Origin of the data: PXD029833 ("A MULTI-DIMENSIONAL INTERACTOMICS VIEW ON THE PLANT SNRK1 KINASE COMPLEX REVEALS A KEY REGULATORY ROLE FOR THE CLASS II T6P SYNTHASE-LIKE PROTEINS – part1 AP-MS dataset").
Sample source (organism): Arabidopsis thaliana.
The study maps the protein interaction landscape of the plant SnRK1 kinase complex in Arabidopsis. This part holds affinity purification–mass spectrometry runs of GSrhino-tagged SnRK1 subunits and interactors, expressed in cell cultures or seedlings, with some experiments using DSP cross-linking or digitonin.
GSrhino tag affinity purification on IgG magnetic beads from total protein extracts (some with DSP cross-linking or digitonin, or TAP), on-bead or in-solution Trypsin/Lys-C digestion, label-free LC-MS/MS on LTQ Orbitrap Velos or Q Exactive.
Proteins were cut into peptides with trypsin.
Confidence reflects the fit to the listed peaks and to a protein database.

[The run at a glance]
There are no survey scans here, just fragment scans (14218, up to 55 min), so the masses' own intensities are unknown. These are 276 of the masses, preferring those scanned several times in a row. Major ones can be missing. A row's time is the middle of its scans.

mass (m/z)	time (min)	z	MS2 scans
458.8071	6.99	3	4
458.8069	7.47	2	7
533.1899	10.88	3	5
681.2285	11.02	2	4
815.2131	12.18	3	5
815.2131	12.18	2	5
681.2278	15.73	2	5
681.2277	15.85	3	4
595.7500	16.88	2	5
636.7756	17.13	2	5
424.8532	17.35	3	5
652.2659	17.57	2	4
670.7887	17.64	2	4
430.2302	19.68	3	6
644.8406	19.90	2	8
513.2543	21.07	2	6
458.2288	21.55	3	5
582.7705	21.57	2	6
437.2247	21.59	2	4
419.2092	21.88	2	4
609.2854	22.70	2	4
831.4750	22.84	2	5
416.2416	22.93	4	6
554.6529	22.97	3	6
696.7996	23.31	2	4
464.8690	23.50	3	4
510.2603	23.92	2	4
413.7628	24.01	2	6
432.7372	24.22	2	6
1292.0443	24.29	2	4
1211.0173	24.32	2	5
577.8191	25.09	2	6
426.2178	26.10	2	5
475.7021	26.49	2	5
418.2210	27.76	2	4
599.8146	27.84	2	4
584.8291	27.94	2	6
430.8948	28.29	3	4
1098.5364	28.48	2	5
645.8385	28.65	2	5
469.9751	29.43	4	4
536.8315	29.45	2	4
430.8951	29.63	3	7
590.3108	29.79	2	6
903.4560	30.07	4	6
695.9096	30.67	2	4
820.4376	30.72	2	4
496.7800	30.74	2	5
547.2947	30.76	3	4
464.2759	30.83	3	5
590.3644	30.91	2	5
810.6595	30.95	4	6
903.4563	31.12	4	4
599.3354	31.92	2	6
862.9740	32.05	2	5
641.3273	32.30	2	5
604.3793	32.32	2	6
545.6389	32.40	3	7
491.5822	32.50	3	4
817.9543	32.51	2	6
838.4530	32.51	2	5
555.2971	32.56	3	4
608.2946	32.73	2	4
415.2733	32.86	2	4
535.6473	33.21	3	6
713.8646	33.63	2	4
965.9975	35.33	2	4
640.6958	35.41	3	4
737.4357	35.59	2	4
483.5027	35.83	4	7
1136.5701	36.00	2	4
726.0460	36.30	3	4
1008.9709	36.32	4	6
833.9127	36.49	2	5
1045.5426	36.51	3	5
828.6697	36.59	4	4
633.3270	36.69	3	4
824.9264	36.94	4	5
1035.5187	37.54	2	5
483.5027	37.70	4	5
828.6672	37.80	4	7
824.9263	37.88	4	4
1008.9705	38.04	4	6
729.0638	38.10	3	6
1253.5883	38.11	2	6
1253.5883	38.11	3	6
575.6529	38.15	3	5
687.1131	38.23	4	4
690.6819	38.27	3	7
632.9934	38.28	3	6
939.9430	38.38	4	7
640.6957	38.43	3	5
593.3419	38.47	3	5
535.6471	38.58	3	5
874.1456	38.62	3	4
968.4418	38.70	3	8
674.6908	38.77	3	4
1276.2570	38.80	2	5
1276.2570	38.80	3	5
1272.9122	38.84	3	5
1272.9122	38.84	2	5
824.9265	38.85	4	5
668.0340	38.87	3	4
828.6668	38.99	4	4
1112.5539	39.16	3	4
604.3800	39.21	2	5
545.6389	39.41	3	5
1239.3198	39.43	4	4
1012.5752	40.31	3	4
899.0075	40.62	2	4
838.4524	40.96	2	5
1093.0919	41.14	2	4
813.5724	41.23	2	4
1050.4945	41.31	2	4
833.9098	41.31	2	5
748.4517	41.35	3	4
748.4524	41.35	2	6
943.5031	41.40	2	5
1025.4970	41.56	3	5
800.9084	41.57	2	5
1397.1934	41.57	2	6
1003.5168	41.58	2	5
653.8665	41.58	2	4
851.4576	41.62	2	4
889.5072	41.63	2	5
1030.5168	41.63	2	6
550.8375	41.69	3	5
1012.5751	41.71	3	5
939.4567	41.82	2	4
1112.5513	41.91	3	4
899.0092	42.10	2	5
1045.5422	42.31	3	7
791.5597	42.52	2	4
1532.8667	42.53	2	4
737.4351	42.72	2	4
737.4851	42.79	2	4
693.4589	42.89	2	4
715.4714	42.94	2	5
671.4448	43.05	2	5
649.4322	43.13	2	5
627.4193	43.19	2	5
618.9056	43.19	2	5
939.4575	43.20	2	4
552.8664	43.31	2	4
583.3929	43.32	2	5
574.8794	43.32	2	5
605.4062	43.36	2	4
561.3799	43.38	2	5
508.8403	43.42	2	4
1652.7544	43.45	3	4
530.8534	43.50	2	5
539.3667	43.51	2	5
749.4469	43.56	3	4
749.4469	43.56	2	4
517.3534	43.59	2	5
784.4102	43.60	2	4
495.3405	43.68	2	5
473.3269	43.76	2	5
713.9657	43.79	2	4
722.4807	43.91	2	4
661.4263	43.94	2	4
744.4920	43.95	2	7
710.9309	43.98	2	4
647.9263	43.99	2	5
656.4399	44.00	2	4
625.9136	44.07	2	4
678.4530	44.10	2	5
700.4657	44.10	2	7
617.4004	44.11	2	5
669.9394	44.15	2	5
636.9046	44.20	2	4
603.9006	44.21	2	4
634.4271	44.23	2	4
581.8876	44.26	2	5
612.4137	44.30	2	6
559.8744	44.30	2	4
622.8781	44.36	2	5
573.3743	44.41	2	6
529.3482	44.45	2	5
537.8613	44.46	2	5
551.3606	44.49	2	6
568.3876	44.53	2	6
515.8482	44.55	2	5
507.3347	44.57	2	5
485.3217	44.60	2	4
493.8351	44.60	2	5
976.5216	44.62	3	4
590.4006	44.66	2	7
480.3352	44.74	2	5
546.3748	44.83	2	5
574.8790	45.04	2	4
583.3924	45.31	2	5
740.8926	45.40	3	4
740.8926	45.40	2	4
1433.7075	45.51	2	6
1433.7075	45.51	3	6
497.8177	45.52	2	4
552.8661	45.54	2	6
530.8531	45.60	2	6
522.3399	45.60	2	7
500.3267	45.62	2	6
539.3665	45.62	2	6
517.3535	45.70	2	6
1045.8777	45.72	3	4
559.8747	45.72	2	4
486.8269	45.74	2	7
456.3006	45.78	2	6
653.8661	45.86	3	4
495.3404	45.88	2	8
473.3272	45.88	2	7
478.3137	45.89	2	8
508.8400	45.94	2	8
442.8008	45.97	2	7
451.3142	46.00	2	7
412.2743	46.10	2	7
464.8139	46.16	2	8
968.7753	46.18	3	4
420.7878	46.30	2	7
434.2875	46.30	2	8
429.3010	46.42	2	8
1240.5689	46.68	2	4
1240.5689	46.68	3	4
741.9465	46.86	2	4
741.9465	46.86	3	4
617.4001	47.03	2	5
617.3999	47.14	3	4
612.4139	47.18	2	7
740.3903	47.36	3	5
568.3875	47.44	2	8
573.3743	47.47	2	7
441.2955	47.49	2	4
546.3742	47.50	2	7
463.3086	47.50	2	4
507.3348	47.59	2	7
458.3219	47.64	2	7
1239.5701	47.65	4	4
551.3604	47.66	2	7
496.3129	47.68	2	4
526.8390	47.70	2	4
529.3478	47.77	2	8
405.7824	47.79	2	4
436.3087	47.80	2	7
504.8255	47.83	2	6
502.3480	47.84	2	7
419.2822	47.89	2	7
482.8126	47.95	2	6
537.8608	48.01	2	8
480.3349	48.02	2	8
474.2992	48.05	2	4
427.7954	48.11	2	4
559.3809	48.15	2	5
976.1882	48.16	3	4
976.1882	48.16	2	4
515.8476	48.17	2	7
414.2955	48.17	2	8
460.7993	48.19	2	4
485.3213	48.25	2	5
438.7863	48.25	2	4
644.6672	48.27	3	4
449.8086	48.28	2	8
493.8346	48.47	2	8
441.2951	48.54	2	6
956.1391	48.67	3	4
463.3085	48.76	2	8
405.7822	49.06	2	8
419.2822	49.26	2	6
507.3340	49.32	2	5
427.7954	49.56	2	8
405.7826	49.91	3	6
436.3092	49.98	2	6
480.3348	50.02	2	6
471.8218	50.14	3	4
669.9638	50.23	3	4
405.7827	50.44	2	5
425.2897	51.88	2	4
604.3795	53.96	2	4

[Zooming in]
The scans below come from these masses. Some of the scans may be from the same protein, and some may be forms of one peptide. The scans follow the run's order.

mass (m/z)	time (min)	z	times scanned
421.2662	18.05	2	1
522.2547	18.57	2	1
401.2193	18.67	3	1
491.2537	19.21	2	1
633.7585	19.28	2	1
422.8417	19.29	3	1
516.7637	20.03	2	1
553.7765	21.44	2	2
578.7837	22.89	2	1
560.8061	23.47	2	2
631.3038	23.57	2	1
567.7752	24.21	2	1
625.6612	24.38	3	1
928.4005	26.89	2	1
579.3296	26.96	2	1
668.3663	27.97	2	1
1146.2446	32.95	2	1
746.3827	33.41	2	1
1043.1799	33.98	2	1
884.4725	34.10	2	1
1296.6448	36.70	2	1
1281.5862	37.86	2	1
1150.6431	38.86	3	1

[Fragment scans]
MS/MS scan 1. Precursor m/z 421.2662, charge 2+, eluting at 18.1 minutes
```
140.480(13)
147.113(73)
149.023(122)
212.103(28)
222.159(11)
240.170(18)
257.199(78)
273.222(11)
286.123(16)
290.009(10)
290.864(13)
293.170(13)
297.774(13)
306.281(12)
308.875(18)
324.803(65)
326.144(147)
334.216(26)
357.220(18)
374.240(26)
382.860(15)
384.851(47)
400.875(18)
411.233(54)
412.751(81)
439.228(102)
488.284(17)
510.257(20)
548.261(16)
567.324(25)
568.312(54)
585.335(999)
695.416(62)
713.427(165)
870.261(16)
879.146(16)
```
Matches:
- KKPNNIK: 0.95
Fragment assignments: y5 (585.335), y6 (713.427), int PNN (326.144), int PNNI (439.228), prec-NH3++ (412.751), b2 (257.199), y1 (147.113), b6 (695.416), y5-NH3 (568.312), int PN (212.103), y3 (374.240), y6++ (357.220), b2-NH3 (240.170), y4 (488.284), y5++ (293.170)

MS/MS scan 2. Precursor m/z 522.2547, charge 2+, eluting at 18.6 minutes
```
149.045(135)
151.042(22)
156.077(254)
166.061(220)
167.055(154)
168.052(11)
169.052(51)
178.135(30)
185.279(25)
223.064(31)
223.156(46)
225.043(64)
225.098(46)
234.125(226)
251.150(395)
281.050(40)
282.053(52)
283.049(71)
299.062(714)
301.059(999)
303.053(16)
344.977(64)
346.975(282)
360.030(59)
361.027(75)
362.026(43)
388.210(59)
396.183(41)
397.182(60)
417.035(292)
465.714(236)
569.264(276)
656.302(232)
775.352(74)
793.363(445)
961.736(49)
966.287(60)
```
Matches:
- IHHSPQSTH: 0.99
Fragment assignments: y7 (793.363), b2 (251.150), y5 (569.264), y1 (156.077), y8++ (465.714), y6 (656.302), y7-H2O (775.352), y7++ (397.182), b3 (388.210), a2 (223.156)

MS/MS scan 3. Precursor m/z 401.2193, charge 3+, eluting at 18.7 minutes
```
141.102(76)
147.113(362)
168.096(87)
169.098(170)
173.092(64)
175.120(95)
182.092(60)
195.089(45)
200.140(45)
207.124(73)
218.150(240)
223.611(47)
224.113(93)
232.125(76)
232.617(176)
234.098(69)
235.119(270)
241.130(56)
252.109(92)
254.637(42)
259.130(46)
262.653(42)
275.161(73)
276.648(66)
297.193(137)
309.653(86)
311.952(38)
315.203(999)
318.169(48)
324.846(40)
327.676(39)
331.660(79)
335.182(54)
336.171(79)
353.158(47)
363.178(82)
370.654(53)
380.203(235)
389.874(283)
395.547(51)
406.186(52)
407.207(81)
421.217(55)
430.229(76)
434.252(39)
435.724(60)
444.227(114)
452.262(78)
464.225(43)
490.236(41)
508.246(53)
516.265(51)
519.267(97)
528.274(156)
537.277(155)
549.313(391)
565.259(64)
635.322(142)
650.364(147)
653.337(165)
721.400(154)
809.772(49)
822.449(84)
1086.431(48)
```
Matches:
- KGGHTATPHPAK: 0.99
Fragment assignments: y3 (315.203), y5 (549.313), y1 (147.113), int PH (235.119), y2 (218.150), b4 (380.203), b5-NH3++ (232.617), b2-NH3 (169.098), b7 (653.337), b11++ (528.274), y11++ (537.277), y7 (721.400), y6 (650.364), b7-H2O (635.322), y3-H2O (297.193), b9++ (444.227), b11-H2O++ (519.267), int GGH (252.109), y8 (822.449), b4-NH3 (363.178), int ATPH (407.207), y4 (452.262), b5-H2O++ (232.125), int PH-CO (207.124), y5++ (275.161), b6++ (276.648), int TA (173.092), b4-NH3++ (182.092), b5++ (241.130), prec-NH3+++ (395.547), b7-H2O++ (318.169), int GGHT (353.158), int GH (195.089), y2-H2O (200.140), b5-NH3 (464.225), y4-H2O (434.252)

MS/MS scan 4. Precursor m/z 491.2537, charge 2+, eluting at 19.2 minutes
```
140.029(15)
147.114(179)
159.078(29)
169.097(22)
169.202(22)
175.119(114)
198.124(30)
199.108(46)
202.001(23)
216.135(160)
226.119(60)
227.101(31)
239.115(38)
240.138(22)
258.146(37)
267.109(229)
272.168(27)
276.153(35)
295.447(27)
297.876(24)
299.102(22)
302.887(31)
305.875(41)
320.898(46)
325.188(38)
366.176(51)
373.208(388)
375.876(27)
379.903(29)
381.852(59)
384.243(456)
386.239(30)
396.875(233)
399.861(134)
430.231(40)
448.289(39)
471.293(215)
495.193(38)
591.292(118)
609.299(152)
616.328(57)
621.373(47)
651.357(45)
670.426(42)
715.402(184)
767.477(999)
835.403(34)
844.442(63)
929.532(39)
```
Matches:
- HEVKDPEK: 0.99
Fragment assignments: y3 (373.208), b2 (267.109), y6 (715.402), y1 (147.114), b5 (609.299), b5-H2O (591.292), y7 (844.442), y5 (616.328), b3 (366.176), a2 (239.115), y2-H2O (258.146), y2 (276.153), b7 (835.403)

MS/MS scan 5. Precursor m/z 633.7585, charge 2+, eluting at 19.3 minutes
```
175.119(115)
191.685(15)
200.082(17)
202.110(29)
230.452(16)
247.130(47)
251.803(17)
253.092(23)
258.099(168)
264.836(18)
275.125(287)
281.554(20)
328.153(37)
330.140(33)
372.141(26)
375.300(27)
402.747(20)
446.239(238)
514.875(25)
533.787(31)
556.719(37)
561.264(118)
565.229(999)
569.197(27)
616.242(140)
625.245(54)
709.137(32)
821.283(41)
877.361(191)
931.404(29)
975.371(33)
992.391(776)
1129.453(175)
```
Matches:
- HHDNSDDVGDR: 0.99
Fragment assignments: y10++ (565.229), y9 (992.391), b2 (275.125), y4 (446.239), y8 (877.361), y10 (1129.453), y5 (561.264), y1 (175.119), prec-NH3++ (625.245), a2 (247.130), b7 (821.283), y10-NH3++ (556.719), y9-NH3 (975.371), y3-NH3 (330.140), b3-H2O (372.141), int HD (253.092)

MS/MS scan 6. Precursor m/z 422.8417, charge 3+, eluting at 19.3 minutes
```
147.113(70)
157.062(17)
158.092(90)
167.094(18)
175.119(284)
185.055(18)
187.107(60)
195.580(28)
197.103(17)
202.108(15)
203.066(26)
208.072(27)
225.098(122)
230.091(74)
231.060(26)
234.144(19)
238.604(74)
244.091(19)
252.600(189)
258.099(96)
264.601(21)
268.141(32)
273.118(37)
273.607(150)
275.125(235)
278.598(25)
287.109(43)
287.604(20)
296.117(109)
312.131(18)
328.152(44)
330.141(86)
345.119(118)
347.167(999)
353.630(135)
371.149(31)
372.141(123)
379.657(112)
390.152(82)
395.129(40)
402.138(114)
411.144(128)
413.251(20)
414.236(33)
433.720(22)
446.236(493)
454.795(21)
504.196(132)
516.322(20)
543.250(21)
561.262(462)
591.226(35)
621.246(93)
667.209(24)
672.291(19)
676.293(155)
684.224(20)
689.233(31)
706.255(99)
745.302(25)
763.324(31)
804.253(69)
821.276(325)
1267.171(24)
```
The same neutral mass as scan 5, in a different charge state and at about the same time. Shared peaks include scan 5's b2, b7, y1, y4 and y5.
Matches:
- HHDNSDDVGDR: 0.99
Fragment assignments: y3 (347.167), y4 (446.236), y5 (561.262), b7 (821.276), y1 (175.119), b2 (275.125), b4++ (252.600), y6 (676.293), b6++ (353.630), b4 (504.196), b7++ (411.144), b3-H2O (372.141), b6-NH3++ (345.119), b7-H2O++ (402.138), b5++ (296.117), b6 (706.255), y1-NH3 (158.092), y3-NH3 (330.141), b3 (390.152), b7-NH3 (804.253), b5-H2O++ (287.109), y2-NH3 (273.118), b5 (591.226), b6-NH3 (689.233), y7 (763.324), b3++ (195.580), int DD (231.060), int SD (203.066), y5-H2O (543.250), b5-NH3++ (287.604), b4-NH3++ (244.091), int SD-H2O (185.055)

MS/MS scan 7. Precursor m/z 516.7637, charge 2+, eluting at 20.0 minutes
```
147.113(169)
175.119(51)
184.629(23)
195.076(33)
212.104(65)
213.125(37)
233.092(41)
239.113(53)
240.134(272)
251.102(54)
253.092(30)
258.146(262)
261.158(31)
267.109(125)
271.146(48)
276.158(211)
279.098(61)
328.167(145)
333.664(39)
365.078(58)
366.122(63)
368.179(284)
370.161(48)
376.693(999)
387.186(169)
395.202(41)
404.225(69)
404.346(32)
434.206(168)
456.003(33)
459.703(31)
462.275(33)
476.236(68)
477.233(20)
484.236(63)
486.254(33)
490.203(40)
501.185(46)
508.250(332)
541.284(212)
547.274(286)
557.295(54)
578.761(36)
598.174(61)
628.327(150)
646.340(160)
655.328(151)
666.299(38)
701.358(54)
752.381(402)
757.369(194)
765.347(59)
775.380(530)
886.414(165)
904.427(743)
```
Matches:
- KEEVAAEEK: 0.99
Fragment assignments: y8 (904.427), y7 (775.380), prec-NH3++ (508.250), y5 (547.274), b2-H2O (240.134), b2 (258.146), y2 (276.158), b7 (757.369), y1 (147.113), b3 (387.186), b8 (886.414), y6 (646.340), b6 (628.327), y4 (476.236), b5 (557.295), b3-NH3 (370.161), b4 (486.254)

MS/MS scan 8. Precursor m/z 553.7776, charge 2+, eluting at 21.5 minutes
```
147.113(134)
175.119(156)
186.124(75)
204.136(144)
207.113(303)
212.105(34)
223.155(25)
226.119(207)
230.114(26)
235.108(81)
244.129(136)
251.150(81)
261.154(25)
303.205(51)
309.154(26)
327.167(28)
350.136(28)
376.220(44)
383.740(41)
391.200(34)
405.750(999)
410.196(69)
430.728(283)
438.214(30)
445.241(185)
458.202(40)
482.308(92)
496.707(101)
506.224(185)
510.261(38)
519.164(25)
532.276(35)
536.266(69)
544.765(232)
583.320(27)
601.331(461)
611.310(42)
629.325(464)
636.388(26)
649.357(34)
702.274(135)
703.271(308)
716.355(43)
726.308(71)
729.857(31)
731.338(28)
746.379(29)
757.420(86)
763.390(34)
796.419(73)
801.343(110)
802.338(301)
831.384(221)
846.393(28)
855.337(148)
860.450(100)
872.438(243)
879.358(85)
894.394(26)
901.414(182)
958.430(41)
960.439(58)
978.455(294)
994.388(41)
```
Matches:
- SFDKPSPSNK: 0.99
Fragment assignments: y6 (629.325), a2 (207.113), y8 (872.438), prec-H2O++ (544.765), y4 (445.241), y2-NH3 (244.129), y1 (147.113), y7 (757.420), b2 (235.108), b9 (960.439), y6-H2O (611.310), y9++ (510.261), y5 (532.276), int FDK (391.200), b3 (350.136), b8 (846.393), y2 (261.154)

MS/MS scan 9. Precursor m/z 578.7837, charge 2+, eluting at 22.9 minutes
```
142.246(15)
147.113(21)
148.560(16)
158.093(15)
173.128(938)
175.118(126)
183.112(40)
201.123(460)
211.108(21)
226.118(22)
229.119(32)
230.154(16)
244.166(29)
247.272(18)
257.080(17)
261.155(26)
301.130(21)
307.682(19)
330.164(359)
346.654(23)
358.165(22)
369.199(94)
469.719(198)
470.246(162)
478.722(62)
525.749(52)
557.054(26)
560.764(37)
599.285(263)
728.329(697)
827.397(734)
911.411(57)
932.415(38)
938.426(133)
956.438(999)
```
Matches:
- SIEVEETGHR: 0.99
Fragment assignments: y8 (956.438), a2 (173.128), y7 (827.397), y6 (728.329), b2 (201.123), b3 (330.164), y5 (599.285), y8-H2O++ (469.719), y4 (470.246), y8-H2O (938.426), y1 (175.118), y3 (369.199), y8++ (478.722), b2-H2O (183.112), int EV (229.119), int EV-H2O (211.108), y1-NH3 (158.093)

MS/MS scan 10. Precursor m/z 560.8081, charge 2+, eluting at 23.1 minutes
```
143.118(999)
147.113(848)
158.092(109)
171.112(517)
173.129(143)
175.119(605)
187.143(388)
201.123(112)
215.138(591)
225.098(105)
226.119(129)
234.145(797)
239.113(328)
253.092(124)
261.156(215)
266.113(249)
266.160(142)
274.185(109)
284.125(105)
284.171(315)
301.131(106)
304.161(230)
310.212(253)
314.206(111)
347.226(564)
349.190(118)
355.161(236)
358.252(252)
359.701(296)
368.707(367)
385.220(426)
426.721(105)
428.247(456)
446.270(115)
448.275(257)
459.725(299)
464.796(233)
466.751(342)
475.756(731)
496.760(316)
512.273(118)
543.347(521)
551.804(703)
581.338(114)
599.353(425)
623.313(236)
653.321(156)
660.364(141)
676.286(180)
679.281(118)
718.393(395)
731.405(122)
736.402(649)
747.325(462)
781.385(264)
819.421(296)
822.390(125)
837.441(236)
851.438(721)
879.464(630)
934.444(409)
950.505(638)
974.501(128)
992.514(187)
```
Matches:
- GIVDHTITHK: 0.99
Fragment assignments: a2 (143.118), y1 (147.113), y8++ (475.756), y7 (851.438), prec-H2O++ (551.804), b7 (736.402), y8 (950.505), int TI (215.138), b2 (171.112), y3 (385.220), y5 (599.353), b7-H2O (718.393), int TI-CO (187.143), b7++ (368.707), y8-H2O++ (466.751), int HT (239.113), y2 (284.171), b7-H2O++ (359.701), b6 (623.313), b8 (837.441), y2-H2O (266.160), b9 (974.501), int DH (253.092), y5-H2O (581.338), int DH-CO (225.098)

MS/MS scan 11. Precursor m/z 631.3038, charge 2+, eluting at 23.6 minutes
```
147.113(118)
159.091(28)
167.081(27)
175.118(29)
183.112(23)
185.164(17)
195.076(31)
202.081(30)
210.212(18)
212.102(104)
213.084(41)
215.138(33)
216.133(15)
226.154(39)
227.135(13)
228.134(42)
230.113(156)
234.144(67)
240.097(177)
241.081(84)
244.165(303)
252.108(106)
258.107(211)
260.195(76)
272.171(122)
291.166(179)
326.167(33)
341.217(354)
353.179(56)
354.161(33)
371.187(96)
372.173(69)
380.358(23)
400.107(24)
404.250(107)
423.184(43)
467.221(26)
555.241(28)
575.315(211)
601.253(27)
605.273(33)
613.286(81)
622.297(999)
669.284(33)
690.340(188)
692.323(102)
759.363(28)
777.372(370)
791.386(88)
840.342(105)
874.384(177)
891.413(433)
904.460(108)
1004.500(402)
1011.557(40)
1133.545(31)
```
Matches:
- QELNSDGNLGSK: 0.99
Fragment assignments: prec-H2O++ (622.297), y9 (891.413), y10 (1004.500), y8 (777.372), b2 (258.107), y6 (575.315), y7 (690.340), y3 (291.166), b2-H2O (240.097), y9-NH3 (874.384), a2 (230.113), y1 (147.113), y4 (404.250), b8-H2O (840.342), b3 (371.187), b2-NH3 (241.081), y2 (234.144), b3-H2O (353.179), int LN (228.134), b6-H2O (669.284), b3-NH3 (354.161), y11 (1133.545), int NS (202.081), b5-NH3 (555.241), y8-H2O (759.363), b4-H2O (467.221), y2-H2O (216.133)

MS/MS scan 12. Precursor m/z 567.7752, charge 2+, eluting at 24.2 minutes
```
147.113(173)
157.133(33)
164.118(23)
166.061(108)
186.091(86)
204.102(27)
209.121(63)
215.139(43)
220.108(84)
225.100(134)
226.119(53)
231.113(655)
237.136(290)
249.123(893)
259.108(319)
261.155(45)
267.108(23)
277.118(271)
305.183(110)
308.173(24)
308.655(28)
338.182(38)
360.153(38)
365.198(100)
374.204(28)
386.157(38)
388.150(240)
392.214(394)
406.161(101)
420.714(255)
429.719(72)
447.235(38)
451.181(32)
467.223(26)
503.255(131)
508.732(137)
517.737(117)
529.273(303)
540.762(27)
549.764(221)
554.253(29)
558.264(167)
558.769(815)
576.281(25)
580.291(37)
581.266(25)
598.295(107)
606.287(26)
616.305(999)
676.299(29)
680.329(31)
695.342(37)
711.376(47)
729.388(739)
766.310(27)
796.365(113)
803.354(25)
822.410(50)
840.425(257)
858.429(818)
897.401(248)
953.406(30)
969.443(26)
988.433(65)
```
Matches:
- EFELSHSGTK: 0.99
Fragment assignments: y6 (616.305), a2 (249.123), y8 (858.429), prec-H2O++ (558.769), y7 (729.388), y4 (392.214), b2-H2O (259.108), y5 (529.273), b2 (277.118), y8-H2O (840.425), y8-H2O++ (420.714), b3-H2O (388.150), y1 (147.113), int SH (225.100), y9++ (503.255), y3 (305.183), y6-H2O (598.295), b3 (406.161), y7++ (365.198), y8++ (429.719), b9 (988.433), y7-H2O (711.376), y6++ (308.655), y4-H2O (374.204), int ELSH (467.223)
Probably co-isolated: VHTGYEWNK (2+, m/z 567.27): b2 (237.136), y2 (261.155), b3 (338.182), y3 (447.235), b5 (558.264), y4 (576.281), y6 (796.365)

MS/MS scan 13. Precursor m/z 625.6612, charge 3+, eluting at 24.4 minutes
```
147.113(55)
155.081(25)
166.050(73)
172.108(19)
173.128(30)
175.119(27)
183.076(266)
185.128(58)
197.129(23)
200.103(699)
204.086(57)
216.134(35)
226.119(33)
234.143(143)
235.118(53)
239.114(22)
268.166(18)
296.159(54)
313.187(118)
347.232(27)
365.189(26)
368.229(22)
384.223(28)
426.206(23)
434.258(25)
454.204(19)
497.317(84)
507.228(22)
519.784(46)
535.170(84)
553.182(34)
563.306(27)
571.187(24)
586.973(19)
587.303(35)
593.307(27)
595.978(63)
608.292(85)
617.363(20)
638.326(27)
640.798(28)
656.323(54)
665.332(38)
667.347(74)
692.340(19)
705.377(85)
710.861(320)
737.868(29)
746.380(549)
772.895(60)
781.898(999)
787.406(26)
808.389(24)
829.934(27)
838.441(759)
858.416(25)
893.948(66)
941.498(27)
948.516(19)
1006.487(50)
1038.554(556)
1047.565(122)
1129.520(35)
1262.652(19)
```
Matches:
- AQIAASASHPHVAAESLSK: 0.99
Fragment assignments: y16++ (781.898), y17++ (838.441), b2 (200.103), y10 (1038.554), y15++ (746.380), y14++ (710.861), b2-NH3 (183.076), y2 (234.143), b3 (313.187), y7 (705.377), y13++ (667.347), y18-NH3++ (893.948), y16-H2O++ (772.895), int IA (185.128), y1 (147.113), b3-NH3 (296.159), int HP (235.118), y10++ (519.784), y2-H2O (216.134), y15-NH3++ (737.868), b4 (384.223), y17-NH3++ (829.934), y9 (941.498), y3 (347.232), y5 (563.306), y4 (434.258), a2 (172.108), y12 (1262.652)

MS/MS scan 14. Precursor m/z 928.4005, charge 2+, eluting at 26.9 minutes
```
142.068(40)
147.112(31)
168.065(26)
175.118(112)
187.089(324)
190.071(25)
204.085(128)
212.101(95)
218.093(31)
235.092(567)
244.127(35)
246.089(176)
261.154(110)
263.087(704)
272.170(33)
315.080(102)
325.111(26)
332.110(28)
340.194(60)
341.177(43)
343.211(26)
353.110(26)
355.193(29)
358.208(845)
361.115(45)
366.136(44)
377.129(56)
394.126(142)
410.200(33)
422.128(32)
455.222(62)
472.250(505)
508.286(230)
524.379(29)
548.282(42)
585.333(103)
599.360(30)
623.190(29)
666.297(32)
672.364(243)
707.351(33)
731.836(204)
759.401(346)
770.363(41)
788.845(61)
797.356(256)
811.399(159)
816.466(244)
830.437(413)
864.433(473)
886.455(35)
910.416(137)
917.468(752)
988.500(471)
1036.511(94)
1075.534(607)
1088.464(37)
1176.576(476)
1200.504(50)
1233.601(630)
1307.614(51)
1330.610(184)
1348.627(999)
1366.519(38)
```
Matches:
- MMMNN(deam)GTSASASSINPNK: 0.98
Fragment assignments: y14 (1348.627), y3 (358.208), y9 (917.468), b2 (263.087), y13 (1233.601), y11 (1075.534), a2 (235.092), y4 (472.250), y12 (1176.576), y10 (988.500), y8 (830.437), y7 (759.401), y16++ (797.356), y6 (672.364), y15++ (731.836), y14-H2O (1330.610), int MN (246.089), b3 (394.126), y2 (261.154), y5 (585.333), int NP (212.101), y4-NH3 (455.222), y16-NH3++ (788.845), y3-H2O (340.194), int MMN (377.129), int MNN(deam) (361.115), a3 (366.136), y3-NH3 (341.177), b14-H2O (1366.519), y2-NH3 (244.127), y14-NH3++ (666.297), y1 (147.112), int MN-CO (218.093), b5 (623.190)

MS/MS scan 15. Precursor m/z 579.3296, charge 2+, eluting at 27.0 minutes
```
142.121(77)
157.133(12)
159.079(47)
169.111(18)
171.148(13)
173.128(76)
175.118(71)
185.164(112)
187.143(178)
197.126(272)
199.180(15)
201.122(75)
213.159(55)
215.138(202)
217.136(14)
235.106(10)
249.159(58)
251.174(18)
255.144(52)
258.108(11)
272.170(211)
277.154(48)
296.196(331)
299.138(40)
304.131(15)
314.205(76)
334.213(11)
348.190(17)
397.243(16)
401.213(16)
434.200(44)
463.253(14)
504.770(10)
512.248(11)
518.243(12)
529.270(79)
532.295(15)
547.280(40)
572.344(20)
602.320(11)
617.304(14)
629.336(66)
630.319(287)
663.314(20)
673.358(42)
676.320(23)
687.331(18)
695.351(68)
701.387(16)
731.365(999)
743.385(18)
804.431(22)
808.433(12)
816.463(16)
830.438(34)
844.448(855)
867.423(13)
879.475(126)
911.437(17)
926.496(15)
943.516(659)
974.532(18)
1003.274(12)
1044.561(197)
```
Matches:
- ITVITTQEPR: 0.99
Fragment assignments: y6 (731.365), y7 (844.448), y8 (943.516), b3-H2O (296.196), y5 (630.319), b2-H2O (197.126), y2 (272.170), b2 (215.138), y9 (1044.561), a2 (187.143), int VI-CO (185.164), y4 (529.270), b3 (314.205), int TV-CO (173.128), int TV (201.122), y1 (175.118), int VI (213.159), y2-NH3 (255.144), y3 (401.213), y8-NH3 (926.496), y8-H2O++ (463.253), y4-NH3 (512.248), int QE (258.108)

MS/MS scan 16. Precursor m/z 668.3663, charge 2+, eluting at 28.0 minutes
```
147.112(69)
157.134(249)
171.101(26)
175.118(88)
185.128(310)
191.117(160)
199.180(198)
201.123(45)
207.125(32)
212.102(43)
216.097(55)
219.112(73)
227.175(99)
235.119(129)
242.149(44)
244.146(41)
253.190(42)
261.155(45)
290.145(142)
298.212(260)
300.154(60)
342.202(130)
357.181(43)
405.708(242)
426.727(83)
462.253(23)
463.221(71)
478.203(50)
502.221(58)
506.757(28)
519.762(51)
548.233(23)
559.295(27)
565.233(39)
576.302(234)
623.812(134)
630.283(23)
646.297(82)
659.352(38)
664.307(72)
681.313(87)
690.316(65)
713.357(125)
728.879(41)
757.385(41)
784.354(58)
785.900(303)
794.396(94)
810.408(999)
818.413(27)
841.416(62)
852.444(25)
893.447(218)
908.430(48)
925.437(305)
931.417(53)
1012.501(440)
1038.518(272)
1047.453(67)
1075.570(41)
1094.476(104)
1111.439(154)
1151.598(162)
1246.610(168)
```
Matches:
- ALLLDPHNESVK: 0.99
Fragment assignments: y7 (810.408), b2 (185.128), y8 (925.437), y9 (1038.518), b3 (298.212), a2 (157.134), y7++ (405.708), y5 (576.302), int LL-CO (199.180), y10 (1151.598), int LLD (342.202), int PH (235.119), y6 (713.357), int LL (227.175), int PHNESV (664.307), y8++ (463.221), y1 (147.112), y9++ (519.762), int PHNE (478.203), y6++ (357.181), int PHNES (565.233), int PH-CO (207.125), y4 (462.253)
Probably co-isolated: AFSQGGPLPHPATIQPDDR (3+, m/z 668.67): y1 (175.118), b2 (219.112), y2 (290.145), y4 (502.221), y5 (630.283), y9 (1012.501), y11 (1246.610)

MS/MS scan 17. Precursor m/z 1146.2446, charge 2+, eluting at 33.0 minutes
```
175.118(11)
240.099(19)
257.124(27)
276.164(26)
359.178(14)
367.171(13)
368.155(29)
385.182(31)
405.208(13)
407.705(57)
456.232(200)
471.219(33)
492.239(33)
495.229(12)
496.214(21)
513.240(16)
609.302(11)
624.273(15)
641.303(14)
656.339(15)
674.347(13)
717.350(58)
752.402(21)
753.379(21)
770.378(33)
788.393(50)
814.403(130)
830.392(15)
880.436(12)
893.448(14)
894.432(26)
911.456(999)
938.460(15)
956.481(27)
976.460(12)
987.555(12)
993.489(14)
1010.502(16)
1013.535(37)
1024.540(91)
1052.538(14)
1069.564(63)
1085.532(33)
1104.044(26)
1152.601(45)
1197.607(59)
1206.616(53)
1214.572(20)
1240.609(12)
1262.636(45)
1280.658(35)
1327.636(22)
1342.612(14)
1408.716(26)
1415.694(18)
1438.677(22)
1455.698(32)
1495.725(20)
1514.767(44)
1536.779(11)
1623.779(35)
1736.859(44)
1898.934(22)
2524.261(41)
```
Matches: none found

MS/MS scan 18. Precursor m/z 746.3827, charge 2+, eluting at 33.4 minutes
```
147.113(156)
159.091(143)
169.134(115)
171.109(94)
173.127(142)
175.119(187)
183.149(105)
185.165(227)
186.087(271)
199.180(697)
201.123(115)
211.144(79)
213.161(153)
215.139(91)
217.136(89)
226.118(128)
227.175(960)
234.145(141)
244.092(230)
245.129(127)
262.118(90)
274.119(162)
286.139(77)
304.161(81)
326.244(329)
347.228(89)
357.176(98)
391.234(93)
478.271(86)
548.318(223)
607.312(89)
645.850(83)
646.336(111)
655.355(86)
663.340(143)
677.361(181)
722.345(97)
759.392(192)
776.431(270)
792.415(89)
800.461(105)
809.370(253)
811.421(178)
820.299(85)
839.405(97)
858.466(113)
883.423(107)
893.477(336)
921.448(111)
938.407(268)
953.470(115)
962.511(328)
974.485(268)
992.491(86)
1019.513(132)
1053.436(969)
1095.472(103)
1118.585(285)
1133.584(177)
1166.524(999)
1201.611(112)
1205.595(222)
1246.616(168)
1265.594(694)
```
Matches:
- LLVLDESDEMLSK: 0.99
Fragment assignments: y10 (1166.524), y9 (1053.436), b2 (227.175), a2 (199.180), y11 (1265.594), b3 (326.244), y8 (938.407), y7 (809.370), int LV-CO (185.165), y1 (147.113), int LV (213.161), int LS-CO (173.127), y2 (234.145), int ML (245.129), int LS (201.123), y6 (722.345), y5 (607.312), int ML-CO (217.136), y3 (347.228), y4 (478.271)

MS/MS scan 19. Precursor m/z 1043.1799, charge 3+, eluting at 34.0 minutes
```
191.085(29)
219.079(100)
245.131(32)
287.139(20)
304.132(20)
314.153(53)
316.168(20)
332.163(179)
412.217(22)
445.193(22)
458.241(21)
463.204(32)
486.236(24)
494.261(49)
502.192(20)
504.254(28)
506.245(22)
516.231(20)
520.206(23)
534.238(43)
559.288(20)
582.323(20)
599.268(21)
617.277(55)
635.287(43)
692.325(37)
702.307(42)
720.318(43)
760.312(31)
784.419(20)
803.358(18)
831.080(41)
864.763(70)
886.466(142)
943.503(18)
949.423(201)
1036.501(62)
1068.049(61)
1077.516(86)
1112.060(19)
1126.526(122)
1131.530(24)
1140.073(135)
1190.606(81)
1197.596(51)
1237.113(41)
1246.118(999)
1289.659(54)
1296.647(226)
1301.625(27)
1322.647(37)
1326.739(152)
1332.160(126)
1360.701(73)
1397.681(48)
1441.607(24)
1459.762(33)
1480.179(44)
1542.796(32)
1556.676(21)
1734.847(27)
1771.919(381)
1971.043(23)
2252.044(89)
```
Matches:
- SMLMATPDGSYSLPSGAVAVLKPNEDAFEK at M+2: 0.99
Fragment assignments: y24++ (1246.118), y17 (1771.919), y25++ (1296.647), y8 (949.423), b3 (332.163), y17++ (886.466), y22++ (1140.073), y26++ (1332.160), b2 (219.079), y9 (1077.516), y10 (1190.606), y12 (1360.701), prec-H2O+++ (1036.501), y20++ (1068.049), b6-H2O (617.277), y11 (1289.659), b3-H2O (314.153), y23++ (1197.596), y4 (494.261), y27++ (1397.681), b6 (635.287), b5 (534.238), y6-H2O (720.318), y24-H2O++ (1237.113), y13 (1459.762), int ML (245.131), b4 (463.204), a2 (191.085), int PDGSY (520.206), a5 (506.245), b4-H2O (445.193), int PSGAV (412.217), int MAT (304.132), int LMA (316.168), b5-H2O (516.231)

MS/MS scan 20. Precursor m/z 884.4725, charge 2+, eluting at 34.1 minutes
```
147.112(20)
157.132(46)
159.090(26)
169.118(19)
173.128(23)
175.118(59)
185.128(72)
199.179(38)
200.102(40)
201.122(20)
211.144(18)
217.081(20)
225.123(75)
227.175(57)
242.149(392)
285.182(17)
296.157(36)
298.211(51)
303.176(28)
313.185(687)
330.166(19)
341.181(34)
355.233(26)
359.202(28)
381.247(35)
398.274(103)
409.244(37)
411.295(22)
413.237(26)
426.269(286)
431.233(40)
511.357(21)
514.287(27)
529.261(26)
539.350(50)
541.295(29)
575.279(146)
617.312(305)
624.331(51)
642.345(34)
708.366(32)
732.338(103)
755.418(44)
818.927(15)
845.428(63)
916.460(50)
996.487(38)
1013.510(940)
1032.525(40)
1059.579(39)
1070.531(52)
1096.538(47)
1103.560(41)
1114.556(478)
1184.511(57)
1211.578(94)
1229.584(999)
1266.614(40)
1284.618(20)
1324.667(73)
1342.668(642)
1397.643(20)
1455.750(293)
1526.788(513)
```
Matches:
- IQALIDTPALDWQQR: 0.99
Fragment assignments: y10 (1229.584), y8 (1013.510), b3 (313.185), y11 (1342.668), y13 (1526.788), y9 (1114.556), b2 (242.149), y4 (617.312), y12 (1455.750), b4 (426.269), y5 (732.338), a4 (398.274), y10-H2O (1211.578), b2-NH3 (225.123), y11-H2O (1324.667), int AL (185.128), y6 (845.428), y1 (175.118), int LI (227.175), int ALI (298.211), y7 (916.460), b5 (539.350), y9-H2O (1096.538), int AL-CO (157.132), int QA (200.102), y3 (431.233), int LI-CO (199.179), y8-NH3 (996.487), b4-NH3 (409.244), b3-NH3 (296.157), y2 (303.176), imm(W) (159.090), int ALID (413.237), a5 (511.357), int DT (217.081), int IDT (330.166), y14-H2O++ (818.927)

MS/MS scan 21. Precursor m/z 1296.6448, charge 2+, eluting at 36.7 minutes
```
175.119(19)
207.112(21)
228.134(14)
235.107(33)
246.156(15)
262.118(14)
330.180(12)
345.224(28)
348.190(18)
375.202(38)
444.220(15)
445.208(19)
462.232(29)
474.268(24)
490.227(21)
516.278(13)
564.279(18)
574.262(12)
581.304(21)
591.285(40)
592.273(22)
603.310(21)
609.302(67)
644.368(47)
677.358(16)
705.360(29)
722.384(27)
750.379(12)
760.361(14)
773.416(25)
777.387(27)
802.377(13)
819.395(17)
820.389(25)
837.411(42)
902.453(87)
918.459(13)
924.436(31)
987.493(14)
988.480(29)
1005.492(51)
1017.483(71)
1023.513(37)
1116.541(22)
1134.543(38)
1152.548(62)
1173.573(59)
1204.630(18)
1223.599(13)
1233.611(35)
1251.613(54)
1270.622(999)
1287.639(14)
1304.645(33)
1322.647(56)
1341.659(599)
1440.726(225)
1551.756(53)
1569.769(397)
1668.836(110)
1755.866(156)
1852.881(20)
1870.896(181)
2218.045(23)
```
Matches:
- SFLNFLDSVEVAPGVDEEGLEVAR: 0.99
Fragment assignments: y12 (1270.622), y13 (1341.659), y15 (1569.769), y14 (1440.726), y18 (1870.896), y17 (1755.866), y16 (1668.836), y8 (902.453), y9 (1017.483), b5 (609.302), b10 (1152.548), y11 (1173.573), b12 (1322.647), b11 (1251.613), y15-H2O (1551.756), b9-H2O (1005.492), y6 (644.368), b7 (837.411), b5-H2O (591.285), b10-H2O (1134.543), int FLN (375.202), b9 (1023.513), b11-H2O (1233.611), b2 (235.107), b12-H2O (1304.645), b8 (924.436), b4 (462.232), b6-NH3 (705.360), y3 (345.224), b6 (722.384), b7-NH3 (820.389), y7 (773.416), y4 (474.268), y10 (1116.541), b5-NH3 (592.273), a2 (207.112), int NFLD (490.227), a5 (581.304), y18-H2O (1852.881), b4-NH3 (445.208), y1 (175.119), b3 (348.190), b7-H2O (819.395), y2 (246.156), b4-H2O (444.220), prec-H2O++ (1287.639), int LN (228.134), int NF (262.118), b3-H2O (330.180)

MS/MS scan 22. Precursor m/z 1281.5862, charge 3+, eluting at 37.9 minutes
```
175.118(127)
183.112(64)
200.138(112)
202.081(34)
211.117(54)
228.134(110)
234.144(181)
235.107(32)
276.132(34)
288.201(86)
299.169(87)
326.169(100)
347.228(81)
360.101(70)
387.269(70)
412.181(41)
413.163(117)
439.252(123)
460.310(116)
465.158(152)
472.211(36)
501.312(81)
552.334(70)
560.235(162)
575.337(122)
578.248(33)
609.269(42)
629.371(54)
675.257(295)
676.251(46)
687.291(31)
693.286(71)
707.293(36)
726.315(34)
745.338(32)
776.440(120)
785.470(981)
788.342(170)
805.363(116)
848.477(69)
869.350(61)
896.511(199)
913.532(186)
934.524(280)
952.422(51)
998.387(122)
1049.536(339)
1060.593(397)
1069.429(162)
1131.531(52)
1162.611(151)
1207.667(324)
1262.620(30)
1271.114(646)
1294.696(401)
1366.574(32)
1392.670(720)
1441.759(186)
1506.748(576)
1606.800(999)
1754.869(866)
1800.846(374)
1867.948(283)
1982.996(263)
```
Matches:
- GLQYM(ox)EMEAN(deam)LSNSEVDIDEDFSFFQPLDLISK at M+1: 0.40
- GLQYM(ox)EMEANLSN(deam)SEVDIDEDFSFFQPLDLISK at M+1: 0.25
- GLQYM(ox)EMEANLSNSEVDIDEDFSFFQPLDLISK at M+2: 0.25
Fragment assignments (top candidate): y7 (785.470), y11 (1294.696), y9 (1060.593), y15 (1800.846), y10 (1207.667), y8-NH3 (896.511), y12 (1441.759), y8 (913.532), y2 (234.144), b9 (1069.429), int PLDL (439.252), y5 (575.337), b8 (998.387), y4 (460.310), int PLD (326.169), b3 (299.169), y3 (347.228), int PLDLI (552.334), int DED (360.101), b7 (869.350), b5 (609.269), b12-H2O (1366.574)

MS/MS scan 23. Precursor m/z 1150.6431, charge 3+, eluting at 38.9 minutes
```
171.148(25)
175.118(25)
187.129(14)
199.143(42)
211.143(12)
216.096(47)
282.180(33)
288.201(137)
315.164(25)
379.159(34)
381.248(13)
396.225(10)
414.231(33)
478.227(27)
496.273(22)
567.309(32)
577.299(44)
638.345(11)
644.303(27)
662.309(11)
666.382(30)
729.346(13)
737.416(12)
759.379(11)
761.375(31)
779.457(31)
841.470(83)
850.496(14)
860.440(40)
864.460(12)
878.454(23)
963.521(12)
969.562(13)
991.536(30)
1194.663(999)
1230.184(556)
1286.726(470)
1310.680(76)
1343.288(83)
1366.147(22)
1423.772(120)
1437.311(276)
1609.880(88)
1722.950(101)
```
Matches:
- VVSQYSTLLAPLAVDAVLSVIDPEKPEIVDLR: 0.90
Fragment assignments: y22++ (1194.663), y23++ (1230.184), y24++ (1286.726), y27++ (1437.311), y2 (288.201), y12 (1423.772), y15 (1722.950), y14 (1609.880), y7 (841.470), y11 (1310.680), int SQ (216.096), b5 (577.299), b2 (199.143), b8-H2O (860.440), int SQY (379.159), b4 (414.231), int LAP (282.180), int PLAVDA (567.309), b9 (991.536), int VSQY (478.227), y1 (175.118), a2 (171.148), int VSQ (315.164), b8 (878.454), int PLAVD (496.273), int PLAV (381.248), y8 (969.562), int PL (211.143), b4-H2O (396.225)

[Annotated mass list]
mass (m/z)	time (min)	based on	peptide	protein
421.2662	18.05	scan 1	KKPNNIK	HSP90-3 (or a close relative)
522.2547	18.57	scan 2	IHHSPQSTH	LOW protein: zinc finger CCCH domain protein (A0A178UDP8)
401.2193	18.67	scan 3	KGGHTATPHPAK	HDT2
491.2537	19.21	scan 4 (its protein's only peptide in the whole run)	HEVKDPEK	PHYC (rests on one peptide)
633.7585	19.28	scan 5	HHDNSDDVGDR	LOW protein: zinc finger CCCH domain protein (A0A178UDP8)
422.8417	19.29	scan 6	HHDNSDDVGDR	LOW protein: zinc finger CCCH domain protein (A0A178UDP8)
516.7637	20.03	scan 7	KEEVAAEEK	hypothetical protein (A0A654FDI6)
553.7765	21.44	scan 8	SFDKPSPSNK	At5g59460 (Q9LTI4)
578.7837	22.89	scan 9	SIEVEETGHR	LOW protein: zinc finger CCCH domain protein (A0A178UDP8)
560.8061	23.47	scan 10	GIVDHTITHK	APUM24
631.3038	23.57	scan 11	QELNSDGNLGSK	hypothetical protein (A0A654FDI6)
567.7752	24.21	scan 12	EFELSHSGTK	HDT2
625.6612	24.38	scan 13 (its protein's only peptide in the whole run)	AQIAASASHPHVAAESLSK	Signal recognition particle subunit SRP72 (Q9FXD4) (rests on one peptide)
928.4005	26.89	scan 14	MMMNN(deam)GTSASASSINPNK	At5g47430
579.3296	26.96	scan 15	ITVITTQEPR	At5g47430
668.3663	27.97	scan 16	ALLLDPHNESVK	TPR8
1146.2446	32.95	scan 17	unknown	-
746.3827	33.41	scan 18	LLVLDESDEMLSK	RH34
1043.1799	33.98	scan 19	SMLMATPDGSYSLPSGAVAVLKPNEDAFEK at M+2	At5g47430
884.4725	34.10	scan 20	IQALIDTPALDWQQR	At5g47430
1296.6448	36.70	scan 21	SFLNFLDSVEVAPGVDEEGLEVAR	TPR8
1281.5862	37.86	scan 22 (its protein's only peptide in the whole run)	GLQYM(ox)EMEAN(deam)LSNSEVDIDEDFSFFQPLDLISK at M+1 (uncertain)	HOS15 (rests on one peptide)
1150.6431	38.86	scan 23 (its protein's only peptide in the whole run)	VVSQYSTLLAPLAVDAVLSVIDPEKPEIVDLR	CCT4 (rests on one peptide)

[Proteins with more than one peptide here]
- Scans 2, 5, 6 and 9: 3 peptides of LOW protein: zinc finger CCCH domain protein (AXX17_At5g52390, A0A178UDP8). These scans cover residues 208-218, 550-559 and 1160-1168 of its 1168 residues.
- Scans 3 and 12: 2 peptides of Histone deacetylase HDT2 (HDT2, Q56WH4). These scans cover residues 74-83 and 243-254 of its 306 residues.
- Scans 7 and 11: 2 peptides of hypothetical protein (AN1_LOCUS11365, A0A654FDI6). These scans cover residues 544-552 and 652-663 of its 713 residues.
- Scans 14, 15, 19 and 20: 4 peptides of E3 ubiquitin ligase PQT3-like (At5g47430, B9DFV2). These scans cover residues 81-90, 158-172, 245-274 and 647-664 of its 892 residues.
- Scans 16 and 21: 2 peptides of Tetratricopeptide repeat (TPR)-like superfamily protein (TPR8, F4JG03). These scans cover residues 17-40 and 270-281 of its 427 residues.